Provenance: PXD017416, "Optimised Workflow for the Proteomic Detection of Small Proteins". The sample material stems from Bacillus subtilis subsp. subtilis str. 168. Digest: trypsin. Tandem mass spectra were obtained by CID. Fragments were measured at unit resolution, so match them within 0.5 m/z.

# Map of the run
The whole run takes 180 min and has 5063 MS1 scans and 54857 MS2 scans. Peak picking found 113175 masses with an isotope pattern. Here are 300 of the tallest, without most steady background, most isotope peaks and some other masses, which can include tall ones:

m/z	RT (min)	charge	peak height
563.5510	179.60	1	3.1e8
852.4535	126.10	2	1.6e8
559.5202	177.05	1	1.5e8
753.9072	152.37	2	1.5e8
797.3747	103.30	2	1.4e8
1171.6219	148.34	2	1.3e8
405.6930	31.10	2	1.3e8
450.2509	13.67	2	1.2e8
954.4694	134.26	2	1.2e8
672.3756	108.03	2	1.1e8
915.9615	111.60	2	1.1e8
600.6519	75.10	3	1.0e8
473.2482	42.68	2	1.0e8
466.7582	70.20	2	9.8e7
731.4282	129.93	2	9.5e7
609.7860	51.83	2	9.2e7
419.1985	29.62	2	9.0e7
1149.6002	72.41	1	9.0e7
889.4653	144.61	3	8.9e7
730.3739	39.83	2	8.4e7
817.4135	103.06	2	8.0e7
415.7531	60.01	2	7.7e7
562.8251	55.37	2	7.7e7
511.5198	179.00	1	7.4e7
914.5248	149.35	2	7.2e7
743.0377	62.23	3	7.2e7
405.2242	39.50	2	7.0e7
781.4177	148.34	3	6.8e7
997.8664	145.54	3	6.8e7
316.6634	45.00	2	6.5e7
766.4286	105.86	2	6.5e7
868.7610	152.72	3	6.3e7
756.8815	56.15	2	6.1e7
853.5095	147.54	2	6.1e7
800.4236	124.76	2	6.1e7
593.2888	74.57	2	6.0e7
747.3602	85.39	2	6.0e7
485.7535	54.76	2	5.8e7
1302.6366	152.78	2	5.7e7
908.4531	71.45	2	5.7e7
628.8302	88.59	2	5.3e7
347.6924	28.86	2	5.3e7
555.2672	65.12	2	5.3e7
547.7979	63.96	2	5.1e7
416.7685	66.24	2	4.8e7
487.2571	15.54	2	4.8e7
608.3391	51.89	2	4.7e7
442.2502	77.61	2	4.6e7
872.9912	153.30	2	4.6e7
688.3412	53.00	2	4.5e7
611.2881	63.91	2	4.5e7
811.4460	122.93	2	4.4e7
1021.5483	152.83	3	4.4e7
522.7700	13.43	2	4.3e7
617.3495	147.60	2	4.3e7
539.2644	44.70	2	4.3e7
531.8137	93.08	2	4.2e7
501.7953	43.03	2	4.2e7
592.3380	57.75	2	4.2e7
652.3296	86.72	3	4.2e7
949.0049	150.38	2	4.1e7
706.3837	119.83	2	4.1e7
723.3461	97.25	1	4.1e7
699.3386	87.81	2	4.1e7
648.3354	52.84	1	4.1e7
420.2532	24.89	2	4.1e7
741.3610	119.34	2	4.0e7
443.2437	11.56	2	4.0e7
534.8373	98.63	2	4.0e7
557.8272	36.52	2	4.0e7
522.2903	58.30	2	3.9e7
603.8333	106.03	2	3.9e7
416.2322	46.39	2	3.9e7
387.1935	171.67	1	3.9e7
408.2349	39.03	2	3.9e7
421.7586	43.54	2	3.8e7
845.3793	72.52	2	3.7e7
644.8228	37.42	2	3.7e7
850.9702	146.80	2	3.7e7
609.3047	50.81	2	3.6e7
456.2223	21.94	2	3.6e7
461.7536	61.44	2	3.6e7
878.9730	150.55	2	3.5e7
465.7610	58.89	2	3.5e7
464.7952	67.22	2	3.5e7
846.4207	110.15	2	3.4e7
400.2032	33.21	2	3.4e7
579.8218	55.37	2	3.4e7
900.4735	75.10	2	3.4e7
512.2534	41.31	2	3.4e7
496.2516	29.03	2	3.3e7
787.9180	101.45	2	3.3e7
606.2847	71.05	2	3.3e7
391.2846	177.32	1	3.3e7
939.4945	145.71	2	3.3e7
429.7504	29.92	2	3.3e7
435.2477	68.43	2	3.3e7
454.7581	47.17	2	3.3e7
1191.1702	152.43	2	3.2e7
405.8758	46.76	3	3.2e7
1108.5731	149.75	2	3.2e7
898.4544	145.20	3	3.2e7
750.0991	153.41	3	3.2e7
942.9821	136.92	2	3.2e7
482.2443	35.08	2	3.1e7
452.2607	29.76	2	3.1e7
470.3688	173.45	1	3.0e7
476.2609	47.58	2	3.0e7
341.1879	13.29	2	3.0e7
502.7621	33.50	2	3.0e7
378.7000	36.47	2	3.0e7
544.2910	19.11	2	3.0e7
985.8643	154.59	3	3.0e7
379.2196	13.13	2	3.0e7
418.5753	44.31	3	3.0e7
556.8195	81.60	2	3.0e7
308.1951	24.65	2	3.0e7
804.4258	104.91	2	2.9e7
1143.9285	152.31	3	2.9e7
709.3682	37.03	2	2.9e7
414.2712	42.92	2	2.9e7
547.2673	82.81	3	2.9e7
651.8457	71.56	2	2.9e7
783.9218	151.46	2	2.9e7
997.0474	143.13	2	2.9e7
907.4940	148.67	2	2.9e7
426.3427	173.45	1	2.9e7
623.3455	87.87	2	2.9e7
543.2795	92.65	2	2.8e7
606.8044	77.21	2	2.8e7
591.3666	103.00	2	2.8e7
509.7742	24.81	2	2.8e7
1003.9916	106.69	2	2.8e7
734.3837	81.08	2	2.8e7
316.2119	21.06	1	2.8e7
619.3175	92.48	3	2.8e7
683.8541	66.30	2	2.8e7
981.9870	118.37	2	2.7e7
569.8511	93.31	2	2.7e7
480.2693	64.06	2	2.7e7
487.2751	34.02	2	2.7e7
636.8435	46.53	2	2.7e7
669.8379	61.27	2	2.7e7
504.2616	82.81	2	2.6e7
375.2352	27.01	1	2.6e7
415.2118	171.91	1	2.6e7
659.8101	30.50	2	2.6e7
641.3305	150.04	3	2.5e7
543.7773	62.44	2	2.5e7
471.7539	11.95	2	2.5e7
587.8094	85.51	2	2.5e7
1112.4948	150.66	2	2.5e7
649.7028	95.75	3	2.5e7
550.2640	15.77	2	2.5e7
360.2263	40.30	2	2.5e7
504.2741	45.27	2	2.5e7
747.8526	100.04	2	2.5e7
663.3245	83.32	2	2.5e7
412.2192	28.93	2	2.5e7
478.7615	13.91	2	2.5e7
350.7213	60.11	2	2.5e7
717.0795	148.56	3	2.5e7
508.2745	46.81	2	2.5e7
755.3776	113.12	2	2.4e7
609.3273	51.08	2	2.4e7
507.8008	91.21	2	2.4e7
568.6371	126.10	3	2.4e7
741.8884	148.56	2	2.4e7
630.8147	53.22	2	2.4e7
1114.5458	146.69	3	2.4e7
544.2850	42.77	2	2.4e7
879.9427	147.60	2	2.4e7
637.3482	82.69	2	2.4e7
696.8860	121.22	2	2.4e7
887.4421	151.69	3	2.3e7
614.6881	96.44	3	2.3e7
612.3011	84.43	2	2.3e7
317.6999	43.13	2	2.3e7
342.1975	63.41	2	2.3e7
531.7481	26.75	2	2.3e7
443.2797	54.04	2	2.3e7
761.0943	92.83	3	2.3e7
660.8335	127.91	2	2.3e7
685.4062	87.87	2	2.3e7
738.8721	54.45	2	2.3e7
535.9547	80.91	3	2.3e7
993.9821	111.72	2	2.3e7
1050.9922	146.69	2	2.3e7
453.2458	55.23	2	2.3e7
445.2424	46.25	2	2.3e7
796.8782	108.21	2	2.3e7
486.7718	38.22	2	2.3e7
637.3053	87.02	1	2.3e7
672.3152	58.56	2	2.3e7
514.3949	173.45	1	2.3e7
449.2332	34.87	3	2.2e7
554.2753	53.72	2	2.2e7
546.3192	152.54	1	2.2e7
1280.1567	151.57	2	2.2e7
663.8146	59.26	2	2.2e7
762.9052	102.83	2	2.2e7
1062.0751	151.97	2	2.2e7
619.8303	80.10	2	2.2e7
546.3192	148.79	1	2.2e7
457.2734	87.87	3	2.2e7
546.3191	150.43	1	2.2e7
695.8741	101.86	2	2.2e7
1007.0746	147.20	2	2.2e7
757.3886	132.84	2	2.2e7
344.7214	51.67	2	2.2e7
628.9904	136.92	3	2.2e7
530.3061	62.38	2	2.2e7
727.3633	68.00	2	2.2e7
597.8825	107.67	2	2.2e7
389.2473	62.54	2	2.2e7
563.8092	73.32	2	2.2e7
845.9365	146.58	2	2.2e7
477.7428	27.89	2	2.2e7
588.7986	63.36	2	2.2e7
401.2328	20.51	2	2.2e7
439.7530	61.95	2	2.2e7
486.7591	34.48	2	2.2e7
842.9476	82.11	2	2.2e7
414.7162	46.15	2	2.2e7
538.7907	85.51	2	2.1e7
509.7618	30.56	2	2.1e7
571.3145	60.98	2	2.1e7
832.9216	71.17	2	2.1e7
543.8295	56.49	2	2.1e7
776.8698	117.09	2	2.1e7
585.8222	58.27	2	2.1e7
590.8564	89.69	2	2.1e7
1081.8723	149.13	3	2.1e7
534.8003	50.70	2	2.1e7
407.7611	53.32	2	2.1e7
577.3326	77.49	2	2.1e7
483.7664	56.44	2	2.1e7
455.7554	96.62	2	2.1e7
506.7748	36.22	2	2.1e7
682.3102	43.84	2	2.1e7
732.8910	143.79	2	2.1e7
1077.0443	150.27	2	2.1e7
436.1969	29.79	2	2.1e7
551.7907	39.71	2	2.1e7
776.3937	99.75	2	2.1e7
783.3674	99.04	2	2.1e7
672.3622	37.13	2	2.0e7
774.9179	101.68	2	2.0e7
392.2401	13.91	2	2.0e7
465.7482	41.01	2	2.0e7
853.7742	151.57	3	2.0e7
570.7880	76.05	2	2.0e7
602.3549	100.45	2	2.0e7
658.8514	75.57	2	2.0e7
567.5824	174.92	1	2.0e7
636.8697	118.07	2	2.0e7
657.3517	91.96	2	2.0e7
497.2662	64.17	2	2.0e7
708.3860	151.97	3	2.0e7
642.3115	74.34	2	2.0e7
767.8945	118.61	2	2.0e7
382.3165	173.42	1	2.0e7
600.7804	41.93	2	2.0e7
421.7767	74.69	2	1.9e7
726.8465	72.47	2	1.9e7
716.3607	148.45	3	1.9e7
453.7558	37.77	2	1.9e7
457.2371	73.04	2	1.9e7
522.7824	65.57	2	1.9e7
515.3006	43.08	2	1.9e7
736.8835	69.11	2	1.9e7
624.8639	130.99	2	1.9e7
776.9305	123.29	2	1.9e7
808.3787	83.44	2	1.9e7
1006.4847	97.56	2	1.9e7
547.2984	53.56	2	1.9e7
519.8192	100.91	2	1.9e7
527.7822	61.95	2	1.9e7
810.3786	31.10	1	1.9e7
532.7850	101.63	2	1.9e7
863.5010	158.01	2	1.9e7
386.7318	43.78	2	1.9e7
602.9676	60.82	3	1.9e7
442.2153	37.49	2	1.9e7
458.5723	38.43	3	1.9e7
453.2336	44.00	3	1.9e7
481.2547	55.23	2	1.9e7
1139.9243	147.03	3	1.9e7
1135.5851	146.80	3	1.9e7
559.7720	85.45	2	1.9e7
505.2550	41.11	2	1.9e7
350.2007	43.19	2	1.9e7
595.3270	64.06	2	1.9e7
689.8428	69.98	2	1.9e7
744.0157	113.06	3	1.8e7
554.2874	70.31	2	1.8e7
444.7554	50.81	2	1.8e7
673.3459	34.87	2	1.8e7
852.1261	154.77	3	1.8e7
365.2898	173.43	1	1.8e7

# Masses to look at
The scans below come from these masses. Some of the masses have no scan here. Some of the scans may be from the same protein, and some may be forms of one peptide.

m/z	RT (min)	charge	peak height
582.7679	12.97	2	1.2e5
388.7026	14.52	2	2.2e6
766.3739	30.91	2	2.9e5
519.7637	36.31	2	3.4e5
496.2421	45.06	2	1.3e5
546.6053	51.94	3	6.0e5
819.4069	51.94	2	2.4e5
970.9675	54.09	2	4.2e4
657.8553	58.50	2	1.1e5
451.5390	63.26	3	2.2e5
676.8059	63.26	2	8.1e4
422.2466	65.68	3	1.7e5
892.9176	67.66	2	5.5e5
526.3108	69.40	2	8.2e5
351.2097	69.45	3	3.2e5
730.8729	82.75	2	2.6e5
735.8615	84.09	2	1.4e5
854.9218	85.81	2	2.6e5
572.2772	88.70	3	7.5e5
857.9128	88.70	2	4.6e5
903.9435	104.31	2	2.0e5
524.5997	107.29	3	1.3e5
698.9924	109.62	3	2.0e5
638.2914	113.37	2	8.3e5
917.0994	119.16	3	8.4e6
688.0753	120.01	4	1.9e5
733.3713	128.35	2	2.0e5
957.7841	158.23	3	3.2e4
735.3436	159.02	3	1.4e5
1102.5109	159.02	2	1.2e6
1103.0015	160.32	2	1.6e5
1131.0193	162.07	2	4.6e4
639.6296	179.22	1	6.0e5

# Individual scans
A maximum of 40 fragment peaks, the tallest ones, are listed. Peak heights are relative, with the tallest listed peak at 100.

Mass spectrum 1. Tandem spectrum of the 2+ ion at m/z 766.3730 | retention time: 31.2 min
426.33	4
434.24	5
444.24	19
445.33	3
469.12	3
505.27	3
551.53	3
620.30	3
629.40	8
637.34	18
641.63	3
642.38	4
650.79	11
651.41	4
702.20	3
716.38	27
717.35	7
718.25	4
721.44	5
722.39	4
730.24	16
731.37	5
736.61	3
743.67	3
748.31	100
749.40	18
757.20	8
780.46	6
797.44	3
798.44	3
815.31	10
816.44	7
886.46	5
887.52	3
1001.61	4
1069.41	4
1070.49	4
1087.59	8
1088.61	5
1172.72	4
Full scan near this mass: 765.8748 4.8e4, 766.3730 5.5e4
Marked peaks: 444.24 is y4, 629.40 is y6, 716.38 is y7, 886.46 is y9, 1001.61 is y10, 1172.72 is y12, 650.79 is y13^2+, 815.31 is b8, 1087.59 is b11, 426.33 is y4-H2O, 1069.41 is b11-H2O, 1070.49 is b11-NH3, 757.20 is precursor-H2O^2+, 445.33 is y4 isotope, 717.35 is y7 isotope, 816.44 is b8 isotope, 887.52 is y9 isotope, 1088.61 is b11 isotope
Sequences that fit:
  TEQGNDAVSGQPSIK isolated at M+1 (80%)
  TEQ(deam)GNDAVSGQPSIK (10%)
  TEQGN(deam)DAVSGQPSIK (5%)
The 1 Da shift has two readings: isotope or deamidation.
Protein: Disulfide bond formation protein D (bdbD, O32218)

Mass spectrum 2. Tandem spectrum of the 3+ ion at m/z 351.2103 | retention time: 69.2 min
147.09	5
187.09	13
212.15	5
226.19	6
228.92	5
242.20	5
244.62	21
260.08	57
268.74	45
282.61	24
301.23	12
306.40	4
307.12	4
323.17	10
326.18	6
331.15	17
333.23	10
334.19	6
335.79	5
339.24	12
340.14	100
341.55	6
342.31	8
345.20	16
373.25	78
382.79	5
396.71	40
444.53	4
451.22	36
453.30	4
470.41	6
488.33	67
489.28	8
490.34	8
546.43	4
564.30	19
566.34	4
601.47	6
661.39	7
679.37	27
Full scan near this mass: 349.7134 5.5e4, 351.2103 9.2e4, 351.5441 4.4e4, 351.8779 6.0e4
Marked peaks: 147.09 is y1, 260.08 is y2, 373.25 is y3, 187.09 is y3^2+, 488.33 is y4, 244.62 is y4^2+, 601.47 is y5, 301.23 is y5^2+, 451.22 is b4, 226.19 is b4^2+, 564.30 is b5, 282.61 is b5^2+, 679.37 is b6, 340.14 is b6^2+, 396.71 is b7^2+, 453.30 is b8^2+, 242.20 is y2-H2O, 661.39 is b6-H2O, 331.15 is b6-H2O^2+, 345.20 is precursor-H2O^3+, 489.28 is y4 isotope
Sequences that fit:
  LHAELDILK (99%)
Protein: 5-amino-6-(5-phospho-D-ribitylamino)uracil phosphatase YwtE (ywtE, P96741)

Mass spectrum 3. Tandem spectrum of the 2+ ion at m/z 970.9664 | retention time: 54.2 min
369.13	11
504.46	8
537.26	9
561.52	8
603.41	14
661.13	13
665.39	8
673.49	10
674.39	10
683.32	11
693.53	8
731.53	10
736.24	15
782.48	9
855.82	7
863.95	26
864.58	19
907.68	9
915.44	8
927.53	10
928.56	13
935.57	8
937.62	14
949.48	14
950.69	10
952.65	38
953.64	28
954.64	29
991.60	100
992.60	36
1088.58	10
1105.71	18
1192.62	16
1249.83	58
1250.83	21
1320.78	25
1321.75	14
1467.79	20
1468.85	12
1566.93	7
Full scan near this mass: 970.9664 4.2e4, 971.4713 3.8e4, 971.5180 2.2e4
Marked peaks: 991.60 is y9, 1105.71 is y10, 1192.62 is y11, 1249.83 is y12, 1320.78 is y13, 661.13 is y13^2+, 1467.79 is y14, 1566.93 is y15, 863.95 is y16^2+, 1088.58 is y10-NH3, 603.41 is b5-H2O, 674.39 is b6-H2O, 731.53 is b7-H2O, 992.60 is y9 isotope, 1250.83 is y12 isotope, 1321.75 is y13 isotope, 1468.85 is y14 isotope
Sequences that fit:
  TIC(cam)VFAGSNPGGNEAYKR (99%)
Protein: LOG family protein YvdD (yvdD, O06986)

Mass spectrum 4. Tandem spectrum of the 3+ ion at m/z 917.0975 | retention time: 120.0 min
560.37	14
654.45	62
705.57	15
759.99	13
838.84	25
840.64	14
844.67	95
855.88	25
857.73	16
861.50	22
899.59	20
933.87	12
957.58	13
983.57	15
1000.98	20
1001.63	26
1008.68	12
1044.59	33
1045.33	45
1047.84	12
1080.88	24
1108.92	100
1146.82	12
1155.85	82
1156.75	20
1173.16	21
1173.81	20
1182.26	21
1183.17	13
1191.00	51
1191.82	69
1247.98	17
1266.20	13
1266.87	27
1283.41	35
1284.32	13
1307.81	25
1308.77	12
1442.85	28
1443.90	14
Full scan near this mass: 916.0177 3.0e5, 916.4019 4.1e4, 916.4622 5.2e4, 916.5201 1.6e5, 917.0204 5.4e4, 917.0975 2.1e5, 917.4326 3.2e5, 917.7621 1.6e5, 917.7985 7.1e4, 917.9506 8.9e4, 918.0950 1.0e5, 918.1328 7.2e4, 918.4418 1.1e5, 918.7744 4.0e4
Marked peaks: 560.37 is y4, 861.50 is y6, 1008.68 is y7, 1307.81 is y10, 654.45 is y10^2+, 840.64 is y13^2+, 933.87 is y14^2+, 1047.84 is y16^2+, 1155.85 is y18^2+, 1191.00 is y19^2+, 1247.98 is y20^2+, 1283.41 is y21^2+, 855.88 is y21^3+, 1442.85 is b13, 1146.82 is y18-H2O^2+, 1182.26 is y19-H2O^2+, 1308.77 is y10 isotope, 1443.90 is b13 isotope
Sequences that fit:
  LAALASEEVWKEDPDSFWDFHEK (99%)
Protein: Disulfide bond formation protein D (bdbD, O32218)

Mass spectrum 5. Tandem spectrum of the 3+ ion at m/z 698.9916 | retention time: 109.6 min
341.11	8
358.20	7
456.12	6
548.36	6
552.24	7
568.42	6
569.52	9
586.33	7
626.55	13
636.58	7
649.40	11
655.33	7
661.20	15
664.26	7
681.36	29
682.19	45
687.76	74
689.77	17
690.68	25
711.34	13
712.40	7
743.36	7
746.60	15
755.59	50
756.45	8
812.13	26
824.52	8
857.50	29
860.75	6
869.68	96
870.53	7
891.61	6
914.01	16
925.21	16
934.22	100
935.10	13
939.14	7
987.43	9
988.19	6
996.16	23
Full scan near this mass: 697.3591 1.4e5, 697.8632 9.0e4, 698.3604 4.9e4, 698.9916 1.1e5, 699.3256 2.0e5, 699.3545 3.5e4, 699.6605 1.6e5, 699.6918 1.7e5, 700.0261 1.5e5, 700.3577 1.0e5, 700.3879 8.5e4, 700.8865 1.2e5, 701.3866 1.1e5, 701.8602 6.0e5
Marked peaks: 548.36 is y4, 711.34 is y5, 824.52 is y6, 626.55 is y10^2+, 690.68 is y11^2+, 755.59 is y12^2+, 812.13 is y13^2+, 869.68 is y14^2+, 934.22 is y15^2+, 661.20 is y16^3+, 358.20 is b3, 586.33 is b5, 636.58 is b11^2+, 746.60 is y12-H2O^2+, 341.11 is b3-NH3, 456.12 is b4-NH3, 712.40 is y5 isotope
Sequences that fit:
  NNEDLEELENAIYTYHK (99%)
Protein: Uncharacterized protein YjcP (yjcP, O31638)

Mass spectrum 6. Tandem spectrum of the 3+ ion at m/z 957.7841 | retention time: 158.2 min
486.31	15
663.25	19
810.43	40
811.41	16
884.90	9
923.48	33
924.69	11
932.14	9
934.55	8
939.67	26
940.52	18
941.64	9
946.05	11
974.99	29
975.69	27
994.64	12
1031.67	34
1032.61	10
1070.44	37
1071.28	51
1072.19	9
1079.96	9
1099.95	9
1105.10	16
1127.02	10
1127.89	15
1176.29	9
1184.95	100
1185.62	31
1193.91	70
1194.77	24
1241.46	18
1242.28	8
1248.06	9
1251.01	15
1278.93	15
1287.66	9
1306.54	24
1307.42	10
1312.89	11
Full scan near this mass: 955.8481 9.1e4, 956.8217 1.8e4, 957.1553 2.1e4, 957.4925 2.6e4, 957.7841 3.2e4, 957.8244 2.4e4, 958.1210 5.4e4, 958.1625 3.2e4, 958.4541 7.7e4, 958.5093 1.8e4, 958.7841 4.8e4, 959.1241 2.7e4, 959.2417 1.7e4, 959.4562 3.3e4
Marked peaks: 663.25 is y6, 810.43 is y7, 923.48 is y8, 994.64 is y9, 1193.91 is y20^2+, 1278.93 is y22^2+, 486.31 is b5, 939.67 is b16^2+, 974.99 is b17^2+, 1031.67 is b18^2+, 1105.10 is b19^2+, 1248.06 is b22^2+, 1312.89 is b23^2+, 811.41 is y7 isotope
Sequences that fit:
  DSLGLPISWLENEMEYALFDNGETK (90%)
Protein: Uncharacterized protein YraH (yraH, O07918)

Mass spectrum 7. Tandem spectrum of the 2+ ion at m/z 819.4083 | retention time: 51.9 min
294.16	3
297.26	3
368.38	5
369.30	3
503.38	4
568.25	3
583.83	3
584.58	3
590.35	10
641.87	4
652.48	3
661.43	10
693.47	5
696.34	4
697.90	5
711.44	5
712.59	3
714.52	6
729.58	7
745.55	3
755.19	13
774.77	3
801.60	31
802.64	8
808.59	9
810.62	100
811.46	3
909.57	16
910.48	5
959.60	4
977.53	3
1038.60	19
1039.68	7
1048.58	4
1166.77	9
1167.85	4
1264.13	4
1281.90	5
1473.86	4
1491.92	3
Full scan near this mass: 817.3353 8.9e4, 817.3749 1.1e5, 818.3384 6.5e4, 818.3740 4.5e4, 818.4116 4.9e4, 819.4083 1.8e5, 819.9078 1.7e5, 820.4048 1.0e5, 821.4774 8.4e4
Marked peaks: 503.38 is y4, 590.35 is y5, 661.43 is y6, 808.59 is y7, 909.57 is y8, 1038.60 is y9, 1166.77 is y10, 583.83 is y10^2+, 697.90 is y12^2+, 755.19 is y13^2+, 729.58 is b6, 977.53 is b8, 1048.58 is b9, 711.44 is b6-H2O, 959.60 is b8-H2O, 1473.86 is b13-H2O, 810.62 is precursor-H2O^2+, 712.59 is b6-H2O isotope, 910.48 is y8 isotope, 1039.68 is y9 isotope, 1167.85 is y10 isotope
Sequences that fit:
  ENLDKETFASQVEK (99%)
Protein: Disulfide bond formation protein D (bdbD, O32218)

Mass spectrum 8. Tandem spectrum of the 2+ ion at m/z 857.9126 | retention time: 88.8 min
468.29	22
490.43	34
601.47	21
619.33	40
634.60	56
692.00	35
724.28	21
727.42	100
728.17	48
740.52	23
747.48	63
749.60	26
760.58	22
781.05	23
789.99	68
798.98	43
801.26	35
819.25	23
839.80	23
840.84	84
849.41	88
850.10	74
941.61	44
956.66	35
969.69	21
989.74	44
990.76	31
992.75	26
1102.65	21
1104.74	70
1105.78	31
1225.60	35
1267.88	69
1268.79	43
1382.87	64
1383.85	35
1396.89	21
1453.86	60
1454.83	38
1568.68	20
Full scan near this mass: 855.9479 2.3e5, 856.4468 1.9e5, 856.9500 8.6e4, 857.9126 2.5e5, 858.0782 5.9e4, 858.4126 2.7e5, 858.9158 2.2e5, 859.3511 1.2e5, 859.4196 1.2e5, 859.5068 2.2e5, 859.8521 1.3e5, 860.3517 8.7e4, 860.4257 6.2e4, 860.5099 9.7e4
Marked peaks: 490.43 is y4, 619.33 is y5, 747.48 is y6, 989.74 is y8, 1104.74 is y9, 1267.88 is y10, 634.60 is y10^2+, 1382.87 is y11, 692.00 is y11^2+, 1453.86 is y12, 727.42 is y12^2+, 801.26 is y13^2+, 1225.60 is b10, 1568.68 is b13, 601.47 is y5-H2O, 990.76 is y8 isotope, 1105.78 is y9 isotope, 1268.79 is y10 isotope, 1383.85 is y11 isotope, 1454.83 is y12 isotope
Sequences that fit:
  NFADYDEIKETIEK (99%)
Protein: Disulfide bond formation protein D (bdbD, O32218)

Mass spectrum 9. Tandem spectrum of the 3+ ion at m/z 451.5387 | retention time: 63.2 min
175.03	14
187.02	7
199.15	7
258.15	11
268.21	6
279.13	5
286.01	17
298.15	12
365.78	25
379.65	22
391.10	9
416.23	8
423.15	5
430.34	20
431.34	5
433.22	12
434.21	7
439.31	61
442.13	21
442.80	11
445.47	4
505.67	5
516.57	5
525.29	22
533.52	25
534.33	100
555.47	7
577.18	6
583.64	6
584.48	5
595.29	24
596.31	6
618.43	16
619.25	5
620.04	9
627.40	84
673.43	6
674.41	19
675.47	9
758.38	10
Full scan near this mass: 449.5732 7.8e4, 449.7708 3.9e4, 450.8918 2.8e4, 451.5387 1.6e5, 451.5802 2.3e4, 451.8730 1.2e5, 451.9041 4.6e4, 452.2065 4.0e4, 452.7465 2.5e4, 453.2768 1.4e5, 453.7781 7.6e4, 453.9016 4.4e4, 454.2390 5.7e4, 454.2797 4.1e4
Marked peaks: 175.03 is y1, 391.10 is y3, 505.67 is y8^2+, 534.33 is y9^2+, 627.40 is y10^2+, 525.29 is y9-H2O^2+, 618.43 is y10-H2O^2+, 268.21 is b2-H2O, 258.15 is a2, 298.15 is b5^2+ or y5^2+, 379.65 is y6^2+ or b6^2+, 595.29 is y5 or b5, 758.38 is y6 or b6
Sequences that fit:
  VWGHDYFGTDR (99%)
Protein: Transcriptional regulatory protein CssR (cssR, O32192)

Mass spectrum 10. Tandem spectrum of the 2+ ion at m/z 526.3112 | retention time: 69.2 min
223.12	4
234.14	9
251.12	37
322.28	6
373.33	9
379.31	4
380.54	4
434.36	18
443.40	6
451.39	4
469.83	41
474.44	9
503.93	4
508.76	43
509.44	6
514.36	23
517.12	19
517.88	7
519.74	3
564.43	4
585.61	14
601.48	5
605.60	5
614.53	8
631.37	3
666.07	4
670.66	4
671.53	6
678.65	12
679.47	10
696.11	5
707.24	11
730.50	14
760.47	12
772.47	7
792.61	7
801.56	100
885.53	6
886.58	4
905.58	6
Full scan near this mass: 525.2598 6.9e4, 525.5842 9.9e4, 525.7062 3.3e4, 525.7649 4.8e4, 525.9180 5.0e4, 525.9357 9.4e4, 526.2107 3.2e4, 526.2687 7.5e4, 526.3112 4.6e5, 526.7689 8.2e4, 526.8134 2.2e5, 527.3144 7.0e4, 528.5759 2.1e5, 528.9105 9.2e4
The same neutral mass as scan 2, in a different charge state and at about the same time. Shared peaks include that scan's b4, b5, y3 and y5.
Marked peaks: 373.33 is y3, 601.48 is y5, 730.50 is y6, 801.56 is y7, 469.83 is y8^2+, 251.12 is b2, 322.28 is b3, 451.39 is b4, 564.43 is b5, 792.61 is b7, 905.58 is b8
Sequences that fit:
  LHAELDILK (99%)
Protein: 5-amino-6-(5-phospho-D-ribitylamino)uracil phosphatase YwtE (ywtE, P96741)

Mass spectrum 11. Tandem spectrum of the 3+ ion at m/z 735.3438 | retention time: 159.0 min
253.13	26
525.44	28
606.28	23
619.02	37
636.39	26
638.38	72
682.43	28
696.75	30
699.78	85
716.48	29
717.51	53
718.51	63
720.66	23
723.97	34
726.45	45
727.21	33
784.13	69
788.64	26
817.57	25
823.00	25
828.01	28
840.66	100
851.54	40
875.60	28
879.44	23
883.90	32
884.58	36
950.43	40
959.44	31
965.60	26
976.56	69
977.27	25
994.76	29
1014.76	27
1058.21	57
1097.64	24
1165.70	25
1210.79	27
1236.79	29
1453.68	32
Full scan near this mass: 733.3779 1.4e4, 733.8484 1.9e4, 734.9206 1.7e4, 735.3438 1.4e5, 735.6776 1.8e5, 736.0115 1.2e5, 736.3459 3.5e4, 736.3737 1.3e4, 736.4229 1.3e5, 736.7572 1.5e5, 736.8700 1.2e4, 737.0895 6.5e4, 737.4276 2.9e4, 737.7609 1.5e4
Marked peaks: 253.13 is y2, 525.44 is y5, 638.38 is y6, 879.44 is y8, 994.76 is y9, 716.48 is b7, 950.43 is b9, 1097.64 is b10, 1210.79 is b11, 1453.68 is b13, 784.13 is b14^2+, 840.66 is b15^2+, 883.90 is b16^2+, 976.56 is b18^2+, 1058.21 is b19^2+, 1236.79 is y11-H2O, 718.51 is b13-H2O^2+
Sequences that fit:
  SNDENGVAYFIDQLLSGQYA (90%)
Protein: 5-amino-6-(5-phospho-D-ribitylamino)uracil phosphatase YwtE (ywtE, P96741)

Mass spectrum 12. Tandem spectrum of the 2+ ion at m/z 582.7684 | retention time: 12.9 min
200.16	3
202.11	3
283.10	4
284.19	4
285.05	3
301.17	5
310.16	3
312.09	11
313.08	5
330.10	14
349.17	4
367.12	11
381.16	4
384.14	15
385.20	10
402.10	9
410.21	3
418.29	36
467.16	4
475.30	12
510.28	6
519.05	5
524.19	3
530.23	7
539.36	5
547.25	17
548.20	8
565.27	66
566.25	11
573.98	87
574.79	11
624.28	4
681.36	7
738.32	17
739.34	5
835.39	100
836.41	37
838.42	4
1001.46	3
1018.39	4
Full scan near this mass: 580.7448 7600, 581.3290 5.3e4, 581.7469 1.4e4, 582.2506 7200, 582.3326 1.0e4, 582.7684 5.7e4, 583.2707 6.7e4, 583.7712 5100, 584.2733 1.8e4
Marked peaks: 310.16 is y2, 381.16 is y3, 510.28 is y4, 624.28 is y5, 681.36 is y6, 738.32 is y7, 835.39 is y8, 418.29 is y8^2+, 475.30 is y9^2+, 547.25 is y11^2+, 330.10 is b4, 1018.39 is b11, 312.09 is b4-H2O, 410.21 is b5-NH3, 467.16 is b6-NH3, 524.19 is b7-NH3, 838.42 is b10-NH3, 1001.46 is b11-NH3, 573.98 is precursor-H2O^2+, 739.34 is y7 isotope, 836.41 is y8 isotope
Sequences that fit:
  AGSNPGGNEAYK (99%)
Protein: LOG family protein YvdD (yvdD, O06986)

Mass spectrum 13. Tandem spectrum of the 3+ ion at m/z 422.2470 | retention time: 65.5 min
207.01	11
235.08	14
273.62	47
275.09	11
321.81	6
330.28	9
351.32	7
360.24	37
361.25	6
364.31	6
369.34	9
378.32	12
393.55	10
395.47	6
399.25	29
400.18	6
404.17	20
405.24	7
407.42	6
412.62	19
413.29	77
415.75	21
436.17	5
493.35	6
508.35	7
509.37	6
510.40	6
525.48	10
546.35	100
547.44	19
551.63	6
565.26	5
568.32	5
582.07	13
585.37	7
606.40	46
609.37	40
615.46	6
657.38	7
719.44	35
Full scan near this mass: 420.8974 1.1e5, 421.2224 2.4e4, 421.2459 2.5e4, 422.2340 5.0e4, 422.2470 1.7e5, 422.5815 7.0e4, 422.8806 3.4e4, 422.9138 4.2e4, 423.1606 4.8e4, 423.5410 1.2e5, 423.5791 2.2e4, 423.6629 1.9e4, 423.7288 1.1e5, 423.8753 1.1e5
Marked peaks: 378.32 is y4, 546.35 is y6, 273.62 is y6^2+, 330.28 is y7^2+, 364.31 is b3, 493.35 is b4, 606.40 is b5, 719.44 is b6, 360.24 is b6^2+, 547.44 is y6 isotope
Sequences that fit:
  HIIEILPASSGK (90%)
Protein: 5-amino-6-(5-phospho-D-ribitylamino)uracil phosphatase YwtE (ywtE, P96741)

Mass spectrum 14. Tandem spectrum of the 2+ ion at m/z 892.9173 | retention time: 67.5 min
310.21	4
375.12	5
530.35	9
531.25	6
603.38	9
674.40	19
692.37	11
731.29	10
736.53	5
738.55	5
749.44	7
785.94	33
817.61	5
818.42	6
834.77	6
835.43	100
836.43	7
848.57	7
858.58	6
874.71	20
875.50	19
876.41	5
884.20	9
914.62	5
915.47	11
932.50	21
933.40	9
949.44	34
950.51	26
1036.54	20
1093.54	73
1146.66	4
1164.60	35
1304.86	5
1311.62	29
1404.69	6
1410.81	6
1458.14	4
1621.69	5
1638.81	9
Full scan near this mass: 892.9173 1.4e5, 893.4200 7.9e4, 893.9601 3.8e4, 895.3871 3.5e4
Relative to scan 3, this peptide measures about 156.10 Da lighter. Moved by the same mass: scan 3's y9 to 835.43 (y8 here), y10 to 949.44 (y9 here), y11 to 1036.54 (y10 here), y12 to 1093.54 (y11 here), y13 to 1164.60 (y12 here).
Marked peaks: 310.21 is y2, 835.43 is y8, 949.44 is y9, 1036.54 is y10, 1093.54 is y11, 1164.60 is y12, 1311.62 is y13, 1410.81 is y14, 785.94 is y15^2+, 375.12 is b3, 692.37 is b6, 749.44 is b7, 836.43 is b8, 950.51 is b9, 1404.69 is b14, 1638.81 is b16, 1146.66 is y12-H2O, 603.38 is b5-H2O, 674.40 is b6-H2O, 731.29 is b7-H2O, 1621.69 is b16-NH3, 932.50 is b9-H2O or y9-NH3, 884.20 is precursor-H2O^2+
Sequences that fit:
  TIC(cam)VFAGSNPGGNEAYK (99%)
Protein: LOG family protein YvdD (yvdD, O06986)

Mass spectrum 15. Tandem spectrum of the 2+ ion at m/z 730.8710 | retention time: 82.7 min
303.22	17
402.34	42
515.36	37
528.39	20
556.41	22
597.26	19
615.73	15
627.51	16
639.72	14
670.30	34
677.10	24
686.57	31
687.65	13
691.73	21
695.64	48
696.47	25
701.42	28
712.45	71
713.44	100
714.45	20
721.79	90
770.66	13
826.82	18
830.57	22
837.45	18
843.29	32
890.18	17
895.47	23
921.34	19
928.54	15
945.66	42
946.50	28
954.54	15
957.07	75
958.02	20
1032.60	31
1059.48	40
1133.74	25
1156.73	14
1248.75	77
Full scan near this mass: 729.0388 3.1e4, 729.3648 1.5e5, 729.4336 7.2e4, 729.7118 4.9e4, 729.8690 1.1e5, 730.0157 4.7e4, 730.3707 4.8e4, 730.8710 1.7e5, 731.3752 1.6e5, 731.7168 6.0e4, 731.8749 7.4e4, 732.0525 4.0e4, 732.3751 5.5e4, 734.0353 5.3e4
Marked peaks: 303.22 is y2, 402.34 is y3, 515.36 is y4, 701.42 is y5, 830.57 is y6, 945.66 is y7, 1032.60 is y8, 1133.74 is y9, 1248.75 is y10, 1059.48 is b9, 928.54 is b8-H2O or y7-NH3, 721.79 is precursor-H2O^2+
Sequences that fit:
  IVDTSDEWIVQR (99%)
Protein: Beta-ketoacyl-[acyl-carrier-protein] synthase III 2 (fabHB, O07600)

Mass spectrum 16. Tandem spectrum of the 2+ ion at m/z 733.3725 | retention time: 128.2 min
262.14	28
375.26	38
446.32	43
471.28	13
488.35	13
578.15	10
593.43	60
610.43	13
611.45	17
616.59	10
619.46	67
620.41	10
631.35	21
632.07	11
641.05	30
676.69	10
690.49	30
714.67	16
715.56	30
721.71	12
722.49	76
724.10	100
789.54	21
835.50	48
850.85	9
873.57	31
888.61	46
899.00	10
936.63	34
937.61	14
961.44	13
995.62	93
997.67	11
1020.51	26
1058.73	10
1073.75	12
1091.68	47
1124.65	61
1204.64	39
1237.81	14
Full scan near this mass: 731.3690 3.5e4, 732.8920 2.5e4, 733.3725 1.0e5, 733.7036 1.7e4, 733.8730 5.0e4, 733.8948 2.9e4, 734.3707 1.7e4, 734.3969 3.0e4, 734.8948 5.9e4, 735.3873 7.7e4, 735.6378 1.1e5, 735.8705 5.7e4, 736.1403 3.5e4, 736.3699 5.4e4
Marked peaks: 262.14 is y2, 375.26 is y3, 446.32 is y4, 593.43 is y5, 722.49 is y6, 835.50 is y7, 995.62 is y8, 1124.65 is y9, 1237.81 is y10, 619.46 is y10^2+, 471.28 is b4, 631.35 is b5, 873.57 is b7, 1020.51 is b8, 1091.68 is b9, 1204.64 is b10, 610.43 is y10-H2O^2+, 724.10 is precursor-H2O^2+
Sequences that fit:
  LDIEC(cam)LEFAISR (99%)
Protein: Uncharacterized protein YjcP (yjcP, O31638)

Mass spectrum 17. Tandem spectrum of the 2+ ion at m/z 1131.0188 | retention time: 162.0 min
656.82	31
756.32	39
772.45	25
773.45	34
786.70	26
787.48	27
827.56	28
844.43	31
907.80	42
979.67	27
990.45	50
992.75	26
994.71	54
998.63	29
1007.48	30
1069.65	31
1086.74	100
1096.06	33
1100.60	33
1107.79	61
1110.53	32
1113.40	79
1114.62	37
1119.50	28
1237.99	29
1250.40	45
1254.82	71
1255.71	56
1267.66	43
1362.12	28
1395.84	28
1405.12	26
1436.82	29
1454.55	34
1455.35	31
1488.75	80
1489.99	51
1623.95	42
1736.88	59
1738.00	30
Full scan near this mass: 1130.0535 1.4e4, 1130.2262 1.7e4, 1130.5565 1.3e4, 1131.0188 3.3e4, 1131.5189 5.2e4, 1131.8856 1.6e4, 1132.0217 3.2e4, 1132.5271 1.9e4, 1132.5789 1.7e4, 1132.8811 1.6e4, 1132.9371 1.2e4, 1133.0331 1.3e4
Marked peaks: 994.71 is y9, 1107.79 is y10, 1254.82 is y11, 1488.75 is y13, 773.45 is b7, 844.43 is b8, 1007.48 is b9, 1267.66 is b11, 1623.95 is b14, 1736.88 is b15, 756.32 is b7-NH3, 827.56 is b8-NH3, 990.45 is b9-NH3, 979.67 is a9, 1255.71 is y11 isotope, 1738.00 is b15 isotope
Sequences that fit:
  (cam)-SNDENGVAYFIDQLLSGQYA (35%)
  other (65%)
Protein: 5-amino-6-(5-phospho-D-ribitylamino)uracil phosphatase YwtE (ywtE, P96741), if the peptide is right

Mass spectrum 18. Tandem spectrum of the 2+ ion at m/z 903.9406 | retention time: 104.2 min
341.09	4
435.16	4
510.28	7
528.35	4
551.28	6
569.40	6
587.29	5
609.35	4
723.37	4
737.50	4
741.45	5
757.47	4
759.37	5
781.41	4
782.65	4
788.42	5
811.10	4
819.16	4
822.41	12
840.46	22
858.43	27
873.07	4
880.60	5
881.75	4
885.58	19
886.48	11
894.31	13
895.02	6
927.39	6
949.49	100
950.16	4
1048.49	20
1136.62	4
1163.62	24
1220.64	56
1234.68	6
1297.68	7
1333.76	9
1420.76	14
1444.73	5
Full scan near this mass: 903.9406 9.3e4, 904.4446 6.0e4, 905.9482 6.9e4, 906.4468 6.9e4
Marked peaks: 510.28 is y4, 609.35 is y5, 737.50 is y6, 949.49 is y8, 1048.49 is y9, 1163.62 is y10, 1220.64 is y11, 1333.76 is y12, 1420.76 is y13, 811.10 is y15^2+, 587.29 is b6, 759.37 is b8, 858.43 is b9, 1297.68 is b13, 1444.73 is b14, 569.40 is b6-H2O, 741.45 is b8-H2O, 840.46 is b9-H2O, 895.02 is precursor-H2O^2+
Sequences that fit:
  GETVSLGDVPDQVFSEK (99%)
Protein: PTS system glucosamine-specific EIICBA component (gamP, P39816)

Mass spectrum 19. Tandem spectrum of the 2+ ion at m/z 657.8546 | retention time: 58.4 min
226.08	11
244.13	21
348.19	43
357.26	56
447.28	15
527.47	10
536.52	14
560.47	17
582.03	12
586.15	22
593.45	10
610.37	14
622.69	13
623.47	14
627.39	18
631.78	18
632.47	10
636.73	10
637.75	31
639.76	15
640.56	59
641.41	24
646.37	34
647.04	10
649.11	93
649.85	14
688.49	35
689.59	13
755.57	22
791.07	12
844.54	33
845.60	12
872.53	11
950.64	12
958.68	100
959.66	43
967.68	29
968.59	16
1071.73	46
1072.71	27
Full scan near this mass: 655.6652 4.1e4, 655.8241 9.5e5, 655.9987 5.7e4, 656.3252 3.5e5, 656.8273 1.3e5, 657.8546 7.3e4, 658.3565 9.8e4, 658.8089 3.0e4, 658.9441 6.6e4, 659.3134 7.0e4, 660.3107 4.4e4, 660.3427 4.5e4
Marked peaks: 348.19 is y4, 447.28 is y5, 560.47 is y6, 688.49 is y7, 844.54 is y9, 958.68 is y10, 1071.73 is y11, 536.52 is y11^2+, 244.13 is b2, 357.26 is b3, 627.39 is b6, 755.57 is b7, 967.68 is b9, 226.08 is b2-H2O, 610.37 is b6-NH3, 950.64 is b9-NH3, 649.11 is precursor-H2O^2+, 689.59 is y7 isotope, 845.60 is y9 isotope, 959.66 is y10 isotope, 968.59 is b9 isotope, 1072.71 is y11 isotope
Sequences that fit:
  NEINGVQLVGSGK (99%)
Protein: Beta-ketoacyl-[acyl-carrier-protein] synthase III 2 (fabHB, O07600)

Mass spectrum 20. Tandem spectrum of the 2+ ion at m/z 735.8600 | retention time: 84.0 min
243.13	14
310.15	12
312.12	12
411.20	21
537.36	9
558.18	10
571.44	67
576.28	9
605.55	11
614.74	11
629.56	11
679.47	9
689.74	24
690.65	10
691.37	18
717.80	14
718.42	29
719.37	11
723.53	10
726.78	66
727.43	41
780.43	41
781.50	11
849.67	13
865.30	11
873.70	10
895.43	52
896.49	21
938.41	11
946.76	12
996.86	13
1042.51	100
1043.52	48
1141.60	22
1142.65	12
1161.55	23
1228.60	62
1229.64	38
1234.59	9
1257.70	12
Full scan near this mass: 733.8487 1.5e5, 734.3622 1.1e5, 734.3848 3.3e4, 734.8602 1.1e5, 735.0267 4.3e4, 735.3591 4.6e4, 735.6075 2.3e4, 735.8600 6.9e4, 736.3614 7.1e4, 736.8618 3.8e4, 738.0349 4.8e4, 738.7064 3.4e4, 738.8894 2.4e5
Marked peaks: 310.15 is y2, 537.36 is y4, 723.53 is y6, 780.43 is y7, 895.43 is y8, 1042.51 is y9, 1141.60 is y10, 571.44 is y10^2+, 1228.60 is y11, 614.74 is y11^2+, 679.47 is y12^2+, 243.13 is b2, 576.28 is b5, 691.37 is b6, 1161.55 is b11, 312.12 is b3-H2O, 411.20 is b4-H2O, 558.18 is b5-H2O, 726.78 is precursor-H2O^2+, 781.50 is y7 isotope, 896.49 is y8 isotope, 1043.52 is y9 isotope, 1142.65 is y10 isotope, 1229.64 is y11 isotope
Sequences that fit:
  IESVFDGGENIYK (99%)
Protein: 5-amino-6-(5-phospho-D-ribitylamino)uracil phosphatase YwtE (ywtE, P96741)

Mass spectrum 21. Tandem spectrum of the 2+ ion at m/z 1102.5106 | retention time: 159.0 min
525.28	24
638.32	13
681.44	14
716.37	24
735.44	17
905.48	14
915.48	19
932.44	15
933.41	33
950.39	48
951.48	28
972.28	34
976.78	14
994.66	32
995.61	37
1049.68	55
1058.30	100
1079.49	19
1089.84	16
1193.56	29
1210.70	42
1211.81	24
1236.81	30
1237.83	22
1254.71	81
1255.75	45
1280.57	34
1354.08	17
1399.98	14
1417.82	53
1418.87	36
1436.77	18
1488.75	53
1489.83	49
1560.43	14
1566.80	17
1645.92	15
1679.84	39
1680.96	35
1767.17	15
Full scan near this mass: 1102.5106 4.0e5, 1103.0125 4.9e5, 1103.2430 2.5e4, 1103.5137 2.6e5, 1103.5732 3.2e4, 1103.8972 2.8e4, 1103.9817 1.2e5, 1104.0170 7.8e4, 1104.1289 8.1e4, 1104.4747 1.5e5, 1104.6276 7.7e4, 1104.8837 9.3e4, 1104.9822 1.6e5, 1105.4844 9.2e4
The same neutral mass as scan 11, in a different charge state and at about the same time. The peaks in common include scan 11's b7, b9, b11, y5, y6 and y9.
Marked peaks: 525.28 is y5, 638.32 is y6, 994.66 is y9, 1254.71 is y11, 1417.82 is y12, 1488.75 is y13, 716.37 is b7, 950.39 is b9, 1210.70 is b11, 1566.80 is b14, 1679.84 is b15, 932.44 is b9-H2O, 933.41 is b9-NH3, 1079.49 is b10-H2O, 1193.56 is b11-NH3, 951.48 is b9 isotope, 1211.81 is b11 isotope, 1255.75 is y11 isotope, 1418.87 is y12 isotope, 1489.83 is y13 isotope, 1680.96 is b15 isotope
Sequences that fit:
  SNDENGVAYFIDQLLSGQYA (90%)
Protein: 5-amino-6-(5-phospho-D-ribitylamino)uracil phosphatase YwtE (ywtE, P96741)

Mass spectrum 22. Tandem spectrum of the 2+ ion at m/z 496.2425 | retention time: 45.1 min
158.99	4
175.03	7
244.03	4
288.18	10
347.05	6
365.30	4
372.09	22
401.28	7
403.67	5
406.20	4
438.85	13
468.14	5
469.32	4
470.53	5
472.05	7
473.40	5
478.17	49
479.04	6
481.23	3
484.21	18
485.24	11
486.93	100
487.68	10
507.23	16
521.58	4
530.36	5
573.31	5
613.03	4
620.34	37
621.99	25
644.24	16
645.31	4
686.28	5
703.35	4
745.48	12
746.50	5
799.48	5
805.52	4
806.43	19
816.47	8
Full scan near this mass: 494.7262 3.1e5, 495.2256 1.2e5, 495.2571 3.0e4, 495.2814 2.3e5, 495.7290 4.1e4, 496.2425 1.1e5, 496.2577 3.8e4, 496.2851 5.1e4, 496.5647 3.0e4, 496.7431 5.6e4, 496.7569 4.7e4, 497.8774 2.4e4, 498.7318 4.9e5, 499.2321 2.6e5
Marked peaks: 175.03 is y1, 406.20 is y3, 507.23 is y4, 620.34 is y5, 806.43 is y6, 403.67 is y6^2+, 372.09 is b3, 468.14 is b4-NH3, 799.48 is b7-H2O, 486.93 is precursor-H2O^2+, 158.99 is immonium W
Sequences that fit:
  NAWITAC(cam)R (99%)
Protein: L-glutamine--4-(methylsulfanyl)-2-oxobutanoate aminotransferase (mtnE, O31665)

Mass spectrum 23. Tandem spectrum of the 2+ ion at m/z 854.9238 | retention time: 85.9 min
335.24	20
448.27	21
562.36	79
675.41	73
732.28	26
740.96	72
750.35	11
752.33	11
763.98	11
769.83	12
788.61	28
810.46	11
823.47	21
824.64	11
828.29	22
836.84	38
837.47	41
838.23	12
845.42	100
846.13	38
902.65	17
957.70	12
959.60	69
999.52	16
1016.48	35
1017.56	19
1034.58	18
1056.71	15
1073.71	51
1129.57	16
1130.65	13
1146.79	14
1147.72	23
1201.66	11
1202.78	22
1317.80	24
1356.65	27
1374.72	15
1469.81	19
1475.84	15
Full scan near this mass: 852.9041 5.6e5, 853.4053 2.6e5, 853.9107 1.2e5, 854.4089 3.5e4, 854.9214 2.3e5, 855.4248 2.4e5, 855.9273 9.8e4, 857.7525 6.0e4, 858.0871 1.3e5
Marked peaks: 335.24 is y3, 448.27 is y4, 562.36 is y5, 675.41 is y6, 788.61 is y7, 902.65 is y8, 959.60 is y9, 1073.71 is y10, 1202.78 is y11, 1317.80 is y12, 740.96 is y13^2+, 750.35 is b6, 1034.58 is b9, 1147.72 is b10, 1374.72 is b12, 1475.84 is b13, 1056.71 is y10-NH3, 1016.48 is b9-H2O, 1129.57 is b10-H2O, 1356.65 is b12-H2O, 845.42 is precursor-H2O^2+
Sequences that fit:
  EVYDENGNIINLTSK (99%)
Protein: Transcriptional regulatory protein CssR (cssR, O32192)

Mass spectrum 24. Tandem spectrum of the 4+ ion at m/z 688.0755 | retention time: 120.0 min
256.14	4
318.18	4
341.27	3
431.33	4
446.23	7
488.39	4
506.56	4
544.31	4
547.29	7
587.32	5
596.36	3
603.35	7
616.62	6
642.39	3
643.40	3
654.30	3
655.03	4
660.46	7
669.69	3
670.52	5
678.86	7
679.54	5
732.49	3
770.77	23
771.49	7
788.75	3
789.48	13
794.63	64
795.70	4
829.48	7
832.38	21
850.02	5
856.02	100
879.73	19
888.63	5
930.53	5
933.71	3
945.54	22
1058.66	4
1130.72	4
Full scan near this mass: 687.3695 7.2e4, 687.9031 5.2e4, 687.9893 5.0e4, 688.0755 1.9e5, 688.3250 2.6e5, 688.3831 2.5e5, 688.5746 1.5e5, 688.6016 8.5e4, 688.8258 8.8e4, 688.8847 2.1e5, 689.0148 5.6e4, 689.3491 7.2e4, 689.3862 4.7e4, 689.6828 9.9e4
Marked peaks: 431.33 is y6^2+, 654.30 is y10^2+, 794.63 is y19^3+, 832.38 is y20^3+, 856.02 is y21^3+, 879.73 is y22^3+, 256.14 is b3, 770.77 is b14^2+ or y18^3+
Sequences that fit:
  LAALASEEVWKEDPDSFWDFHEK (90%)
Protein: Disulfide bond formation protein D (bdbD, O32218)

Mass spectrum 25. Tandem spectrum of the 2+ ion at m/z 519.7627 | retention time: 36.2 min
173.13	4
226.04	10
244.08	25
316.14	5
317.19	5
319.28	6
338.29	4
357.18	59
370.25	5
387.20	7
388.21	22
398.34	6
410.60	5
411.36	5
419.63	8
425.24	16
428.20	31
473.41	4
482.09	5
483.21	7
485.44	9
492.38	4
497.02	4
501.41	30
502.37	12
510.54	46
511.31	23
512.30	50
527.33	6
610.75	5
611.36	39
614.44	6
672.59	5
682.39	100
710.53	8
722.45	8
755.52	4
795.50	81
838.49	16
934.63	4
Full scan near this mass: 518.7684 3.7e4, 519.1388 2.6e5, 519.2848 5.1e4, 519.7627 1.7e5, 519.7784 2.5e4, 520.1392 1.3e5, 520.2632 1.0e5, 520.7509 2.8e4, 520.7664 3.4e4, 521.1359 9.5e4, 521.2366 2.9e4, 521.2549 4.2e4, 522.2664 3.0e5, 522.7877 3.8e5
Marked peaks: 338.29 is y2, 425.24 is y3, 512.30 is y4, 611.36 is y5, 682.39 is y6, 795.50 is y7, 398.34 is y7^2+, 244.08 is b2, 357.18 is b3, 428.20 is b4, 527.33 is b5, 614.44 is b6, 226.04 is b2-H2O, 510.54 is precursor-H2O^2+
Sequences that fit:
  NEIAVSSYR (99%)
Protein: Transcriptional regulatory protein CssR (cssR, O32192)

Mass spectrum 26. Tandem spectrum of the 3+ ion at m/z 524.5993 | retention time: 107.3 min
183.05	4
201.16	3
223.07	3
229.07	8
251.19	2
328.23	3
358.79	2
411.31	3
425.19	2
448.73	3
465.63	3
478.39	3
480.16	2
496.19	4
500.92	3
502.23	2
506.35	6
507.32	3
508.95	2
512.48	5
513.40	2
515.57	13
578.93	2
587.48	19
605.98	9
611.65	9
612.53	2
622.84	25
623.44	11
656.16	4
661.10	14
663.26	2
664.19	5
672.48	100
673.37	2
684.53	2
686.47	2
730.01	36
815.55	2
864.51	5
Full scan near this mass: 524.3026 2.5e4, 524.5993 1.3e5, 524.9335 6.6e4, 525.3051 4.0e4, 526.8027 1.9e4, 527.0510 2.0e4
Marked peaks: 480.16 is y3, 587.48 is y9^2+, 622.84 is y10^2+, 672.48 is y11^2+, 448.73 is y11^3+, 730.01 is y12^2+, 229.07 is b2, 328.23 is b3, 496.19 is b5-NH3, 201.16 is a2, 611.65 is b11-H2O^2+ or b11-NH3^2+
Sequences that fit:
  LDVANEVDHVFWK (99%)
Protein: Intracellular maltogenic amylase (bbmA, O06988)

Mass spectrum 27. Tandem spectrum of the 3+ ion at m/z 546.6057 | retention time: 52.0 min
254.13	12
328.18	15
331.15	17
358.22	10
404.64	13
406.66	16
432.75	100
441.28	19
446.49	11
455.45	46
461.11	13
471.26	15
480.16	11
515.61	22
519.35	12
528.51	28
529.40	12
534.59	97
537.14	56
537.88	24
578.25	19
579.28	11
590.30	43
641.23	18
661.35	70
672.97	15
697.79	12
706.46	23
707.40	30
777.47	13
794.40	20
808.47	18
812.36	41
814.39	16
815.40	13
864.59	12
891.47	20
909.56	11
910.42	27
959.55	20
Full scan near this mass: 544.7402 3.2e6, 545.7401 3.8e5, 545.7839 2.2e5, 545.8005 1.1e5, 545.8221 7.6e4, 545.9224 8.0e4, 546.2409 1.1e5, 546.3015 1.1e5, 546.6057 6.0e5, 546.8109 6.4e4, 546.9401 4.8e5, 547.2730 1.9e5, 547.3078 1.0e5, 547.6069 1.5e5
The same neutral mass as scan 7, in a different charge state and at about the same time. The peaks in common include scan 7's y5, y6, y7, y8 and y12^2+.
Marked peaks: 590.30 is y5, 661.35 is y6, 331.15 is y6^2+, 808.47 is y7, 404.64 is y7^2+, 909.56 is y8, 455.45 is y8^2+, 641.23 is y11^2+, 697.79 is y12^2+, 358.22 is y3-NH3, 812.36 is b7-H2O, 406.66 is b7-H2O^2+, 672.97 is b12-H2O^2+
Sequences that fit:
  ENLDKETFASQVEK (99%)
Protein: Disulfide bond formation protein D (bdbD, O32218)

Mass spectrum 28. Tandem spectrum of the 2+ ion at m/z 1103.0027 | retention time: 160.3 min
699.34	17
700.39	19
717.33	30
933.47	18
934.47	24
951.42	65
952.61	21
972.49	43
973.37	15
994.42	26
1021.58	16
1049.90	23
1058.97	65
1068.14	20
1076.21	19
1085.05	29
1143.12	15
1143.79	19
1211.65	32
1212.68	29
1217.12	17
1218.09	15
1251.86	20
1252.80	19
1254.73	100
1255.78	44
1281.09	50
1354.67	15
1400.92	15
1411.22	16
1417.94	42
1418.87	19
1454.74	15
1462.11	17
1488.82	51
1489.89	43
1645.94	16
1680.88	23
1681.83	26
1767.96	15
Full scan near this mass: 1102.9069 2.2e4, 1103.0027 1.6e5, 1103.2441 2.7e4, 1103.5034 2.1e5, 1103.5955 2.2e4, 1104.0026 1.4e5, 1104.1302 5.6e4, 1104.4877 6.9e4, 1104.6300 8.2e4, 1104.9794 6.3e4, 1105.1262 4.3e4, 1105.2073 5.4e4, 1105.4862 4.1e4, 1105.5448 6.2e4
Relative to scan 21, this peptide measures about 0.98 Da heavier. Shared peaks include that scan's y9, y11, y12 and y13.
Marked peaks: 994.42 is y9, 1254.73 is y11, 1417.94 is y12, 1488.82 is y13, 717.33 is b7, 951.42 is b9, 1211.65 is b11, 1454.74 is b13, 1680.88 is b15, 1767.96 is b16, 699.34 is b7-H2O, 700.39 is b7-NH3, 933.47 is b9-H2O, 934.47 is b9-NH3, 952.61 is b9 isotope, 1212.68 is b11 isotope, 1255.78 is y11 isotope, 1418.87 is y12 isotope, 1489.89 is y13 isotope, 1681.83 is b15 isotope
Sequences that fit:
  SNDEN(deam)GVAYFIDQLLSGQYA (70%)
  SN(deam)DENGVAYFIDQLLSGQYA (15%)
  other (15%)
Same sequence; the site is what is uncertain.
Protein: 5-amino-6-(5-phospho-D-ribitylamino)uracil phosphatase YwtE (ywtE, P96741)

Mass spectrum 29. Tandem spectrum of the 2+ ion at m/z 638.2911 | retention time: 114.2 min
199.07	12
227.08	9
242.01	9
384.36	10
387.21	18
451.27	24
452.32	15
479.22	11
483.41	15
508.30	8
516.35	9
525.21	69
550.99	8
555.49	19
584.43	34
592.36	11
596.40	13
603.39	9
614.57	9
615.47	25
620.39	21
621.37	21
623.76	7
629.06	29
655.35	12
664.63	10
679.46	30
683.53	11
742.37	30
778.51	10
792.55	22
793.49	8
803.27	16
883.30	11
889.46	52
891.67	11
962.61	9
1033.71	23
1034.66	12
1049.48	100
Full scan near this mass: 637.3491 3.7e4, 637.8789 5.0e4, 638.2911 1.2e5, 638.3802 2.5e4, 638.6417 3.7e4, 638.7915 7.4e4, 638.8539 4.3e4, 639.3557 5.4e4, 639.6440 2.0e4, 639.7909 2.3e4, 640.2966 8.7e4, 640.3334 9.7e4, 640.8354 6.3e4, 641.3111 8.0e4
Marked peaks: 508.30 is y4, 655.35 is y5, 742.37 is y6, 889.46 is y7, 1049.48 is y8, 525.21 is y8^2+, 387.21 is b3, 621.37 is b5, 516.35 is b4-H2O, 603.39 is b5-H2O
Sequences that fit:
  LLC(cam)FSFDMDK (99%)
Protein: 5-amino-6-(5-phospho-D-ribitylamino)uracil phosphatase YwtE (ywtE, P96741)

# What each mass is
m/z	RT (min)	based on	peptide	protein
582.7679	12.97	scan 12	AGSNPGGNEAYK	yvdD
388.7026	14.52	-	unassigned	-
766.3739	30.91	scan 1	TEQGNDAVSGQPSIK isolated at M+1 (uncertain)	bdbD
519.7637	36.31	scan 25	NEIAVSSYR	cssR
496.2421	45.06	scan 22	NAWITAC(cam)R	mtnE
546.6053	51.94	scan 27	ENLDKETFASQVEK	bdbD
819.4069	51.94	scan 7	ENLDKETFASQVEK	bdbD
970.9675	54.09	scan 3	TIC(cam)VFAGSNPGGNEAYKR	yvdD
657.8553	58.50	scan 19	NEINGVQLVGSGK	fabHB
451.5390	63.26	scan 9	VWGHDYFGTDR	cssR
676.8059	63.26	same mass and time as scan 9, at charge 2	VWGHDYFGTDR	cssR
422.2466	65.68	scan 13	HIIEILPASSGK	ywtE
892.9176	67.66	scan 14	TIC(cam)VFAGSNPGGNEAYK	yvdD
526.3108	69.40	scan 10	LHAELDILK	ywtE
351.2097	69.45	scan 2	LHAELDILK	ywtE
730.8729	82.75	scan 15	IVDTSDEWIVQR	fabHB
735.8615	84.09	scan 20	IESVFDGGENIYK	ywtE
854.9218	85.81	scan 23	EVYDENGNIINLTSK	cssR
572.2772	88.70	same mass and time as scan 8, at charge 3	NFADYDEIKETIEK	bdbD
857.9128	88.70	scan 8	NFADYDEIKETIEK	bdbD
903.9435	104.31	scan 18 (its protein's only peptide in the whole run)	GETVSLGDVPDQVFSEK	gamP (rests on one peptide)
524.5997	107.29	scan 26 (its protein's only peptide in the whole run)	LDVANEVDHVFWK	bbmA (rests on one peptide)
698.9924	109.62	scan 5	NNEDLEELENAIYTYHK	yjcP
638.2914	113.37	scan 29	LLC(cam)FSFDMDK	ywtE
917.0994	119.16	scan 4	LAALASEEVWKEDPDSFWDFHEK	bdbD
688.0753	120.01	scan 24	LAALASEEVWKEDPDSFWDFHEK	bdbD
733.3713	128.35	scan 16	LDIEC(cam)LEFAISR	yjcP
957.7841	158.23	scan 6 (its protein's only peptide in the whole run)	DSLGLPISWLENEMEYALFDNGETK	yraH (rests on one peptide)
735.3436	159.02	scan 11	SNDENGVAYFIDQLLSGQYA	ywtE
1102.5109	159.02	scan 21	SNDENGVAYFIDQLLSGQYA	ywtE
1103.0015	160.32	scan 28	SNDEN(deam)GVAYFIDQLLSGQYA (site uncertain)	ywtE
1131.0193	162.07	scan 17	(cam)-SNDENGVAYFIDQLLSGQYA (only a guess)	ywtE, if the peptide is right
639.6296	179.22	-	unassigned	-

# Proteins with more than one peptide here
- Scans 1, 4, 7, 8, 24 and 27: 4 peptides of Disulfide bond formation protein D (bdbD, O32218). These scans cover residues 33-47, 109-131, 166-179 and 204-217 of its 222 residues.
- Scans 2, 10, 11, 13, 20, 21, 28 and 29: 5 peptides of 5-amino-6-(5-phospho-D-ribitylamino)uracil phosphatase YwtE (ywtE, P96741). These scans cover residues 117-125, 155-177, 199-210 and 267-286 of its 286 residues. Scan 17 may belong here too.
- Scans 3, 12 and 14: 3 peptides of LOG family protein YvdD (yvdD, O06986). These scans cover residues 3-20 of its 191 residues.
- Scans 5 and 16: 2 peptides of Uncharacterized protein YjcP (yjcP, O31638). These scans cover residues 26-42 and 72-83 of its 167 residues.
- Scans 9, 23 and 25: 3 peptides of Transcriptional regulatory protein CssR (cssR, O32192). These scans cover residues 130-138, 145-159 and 184-194 of its 225 residues.
- Scans 15 and 19: 2 peptides of Beta-ketoacyl-[acyl-carrier-protein] synthase III 2 (fabHB, O07600). These scans cover residues 26-37 and 198-210 of its 325 residues.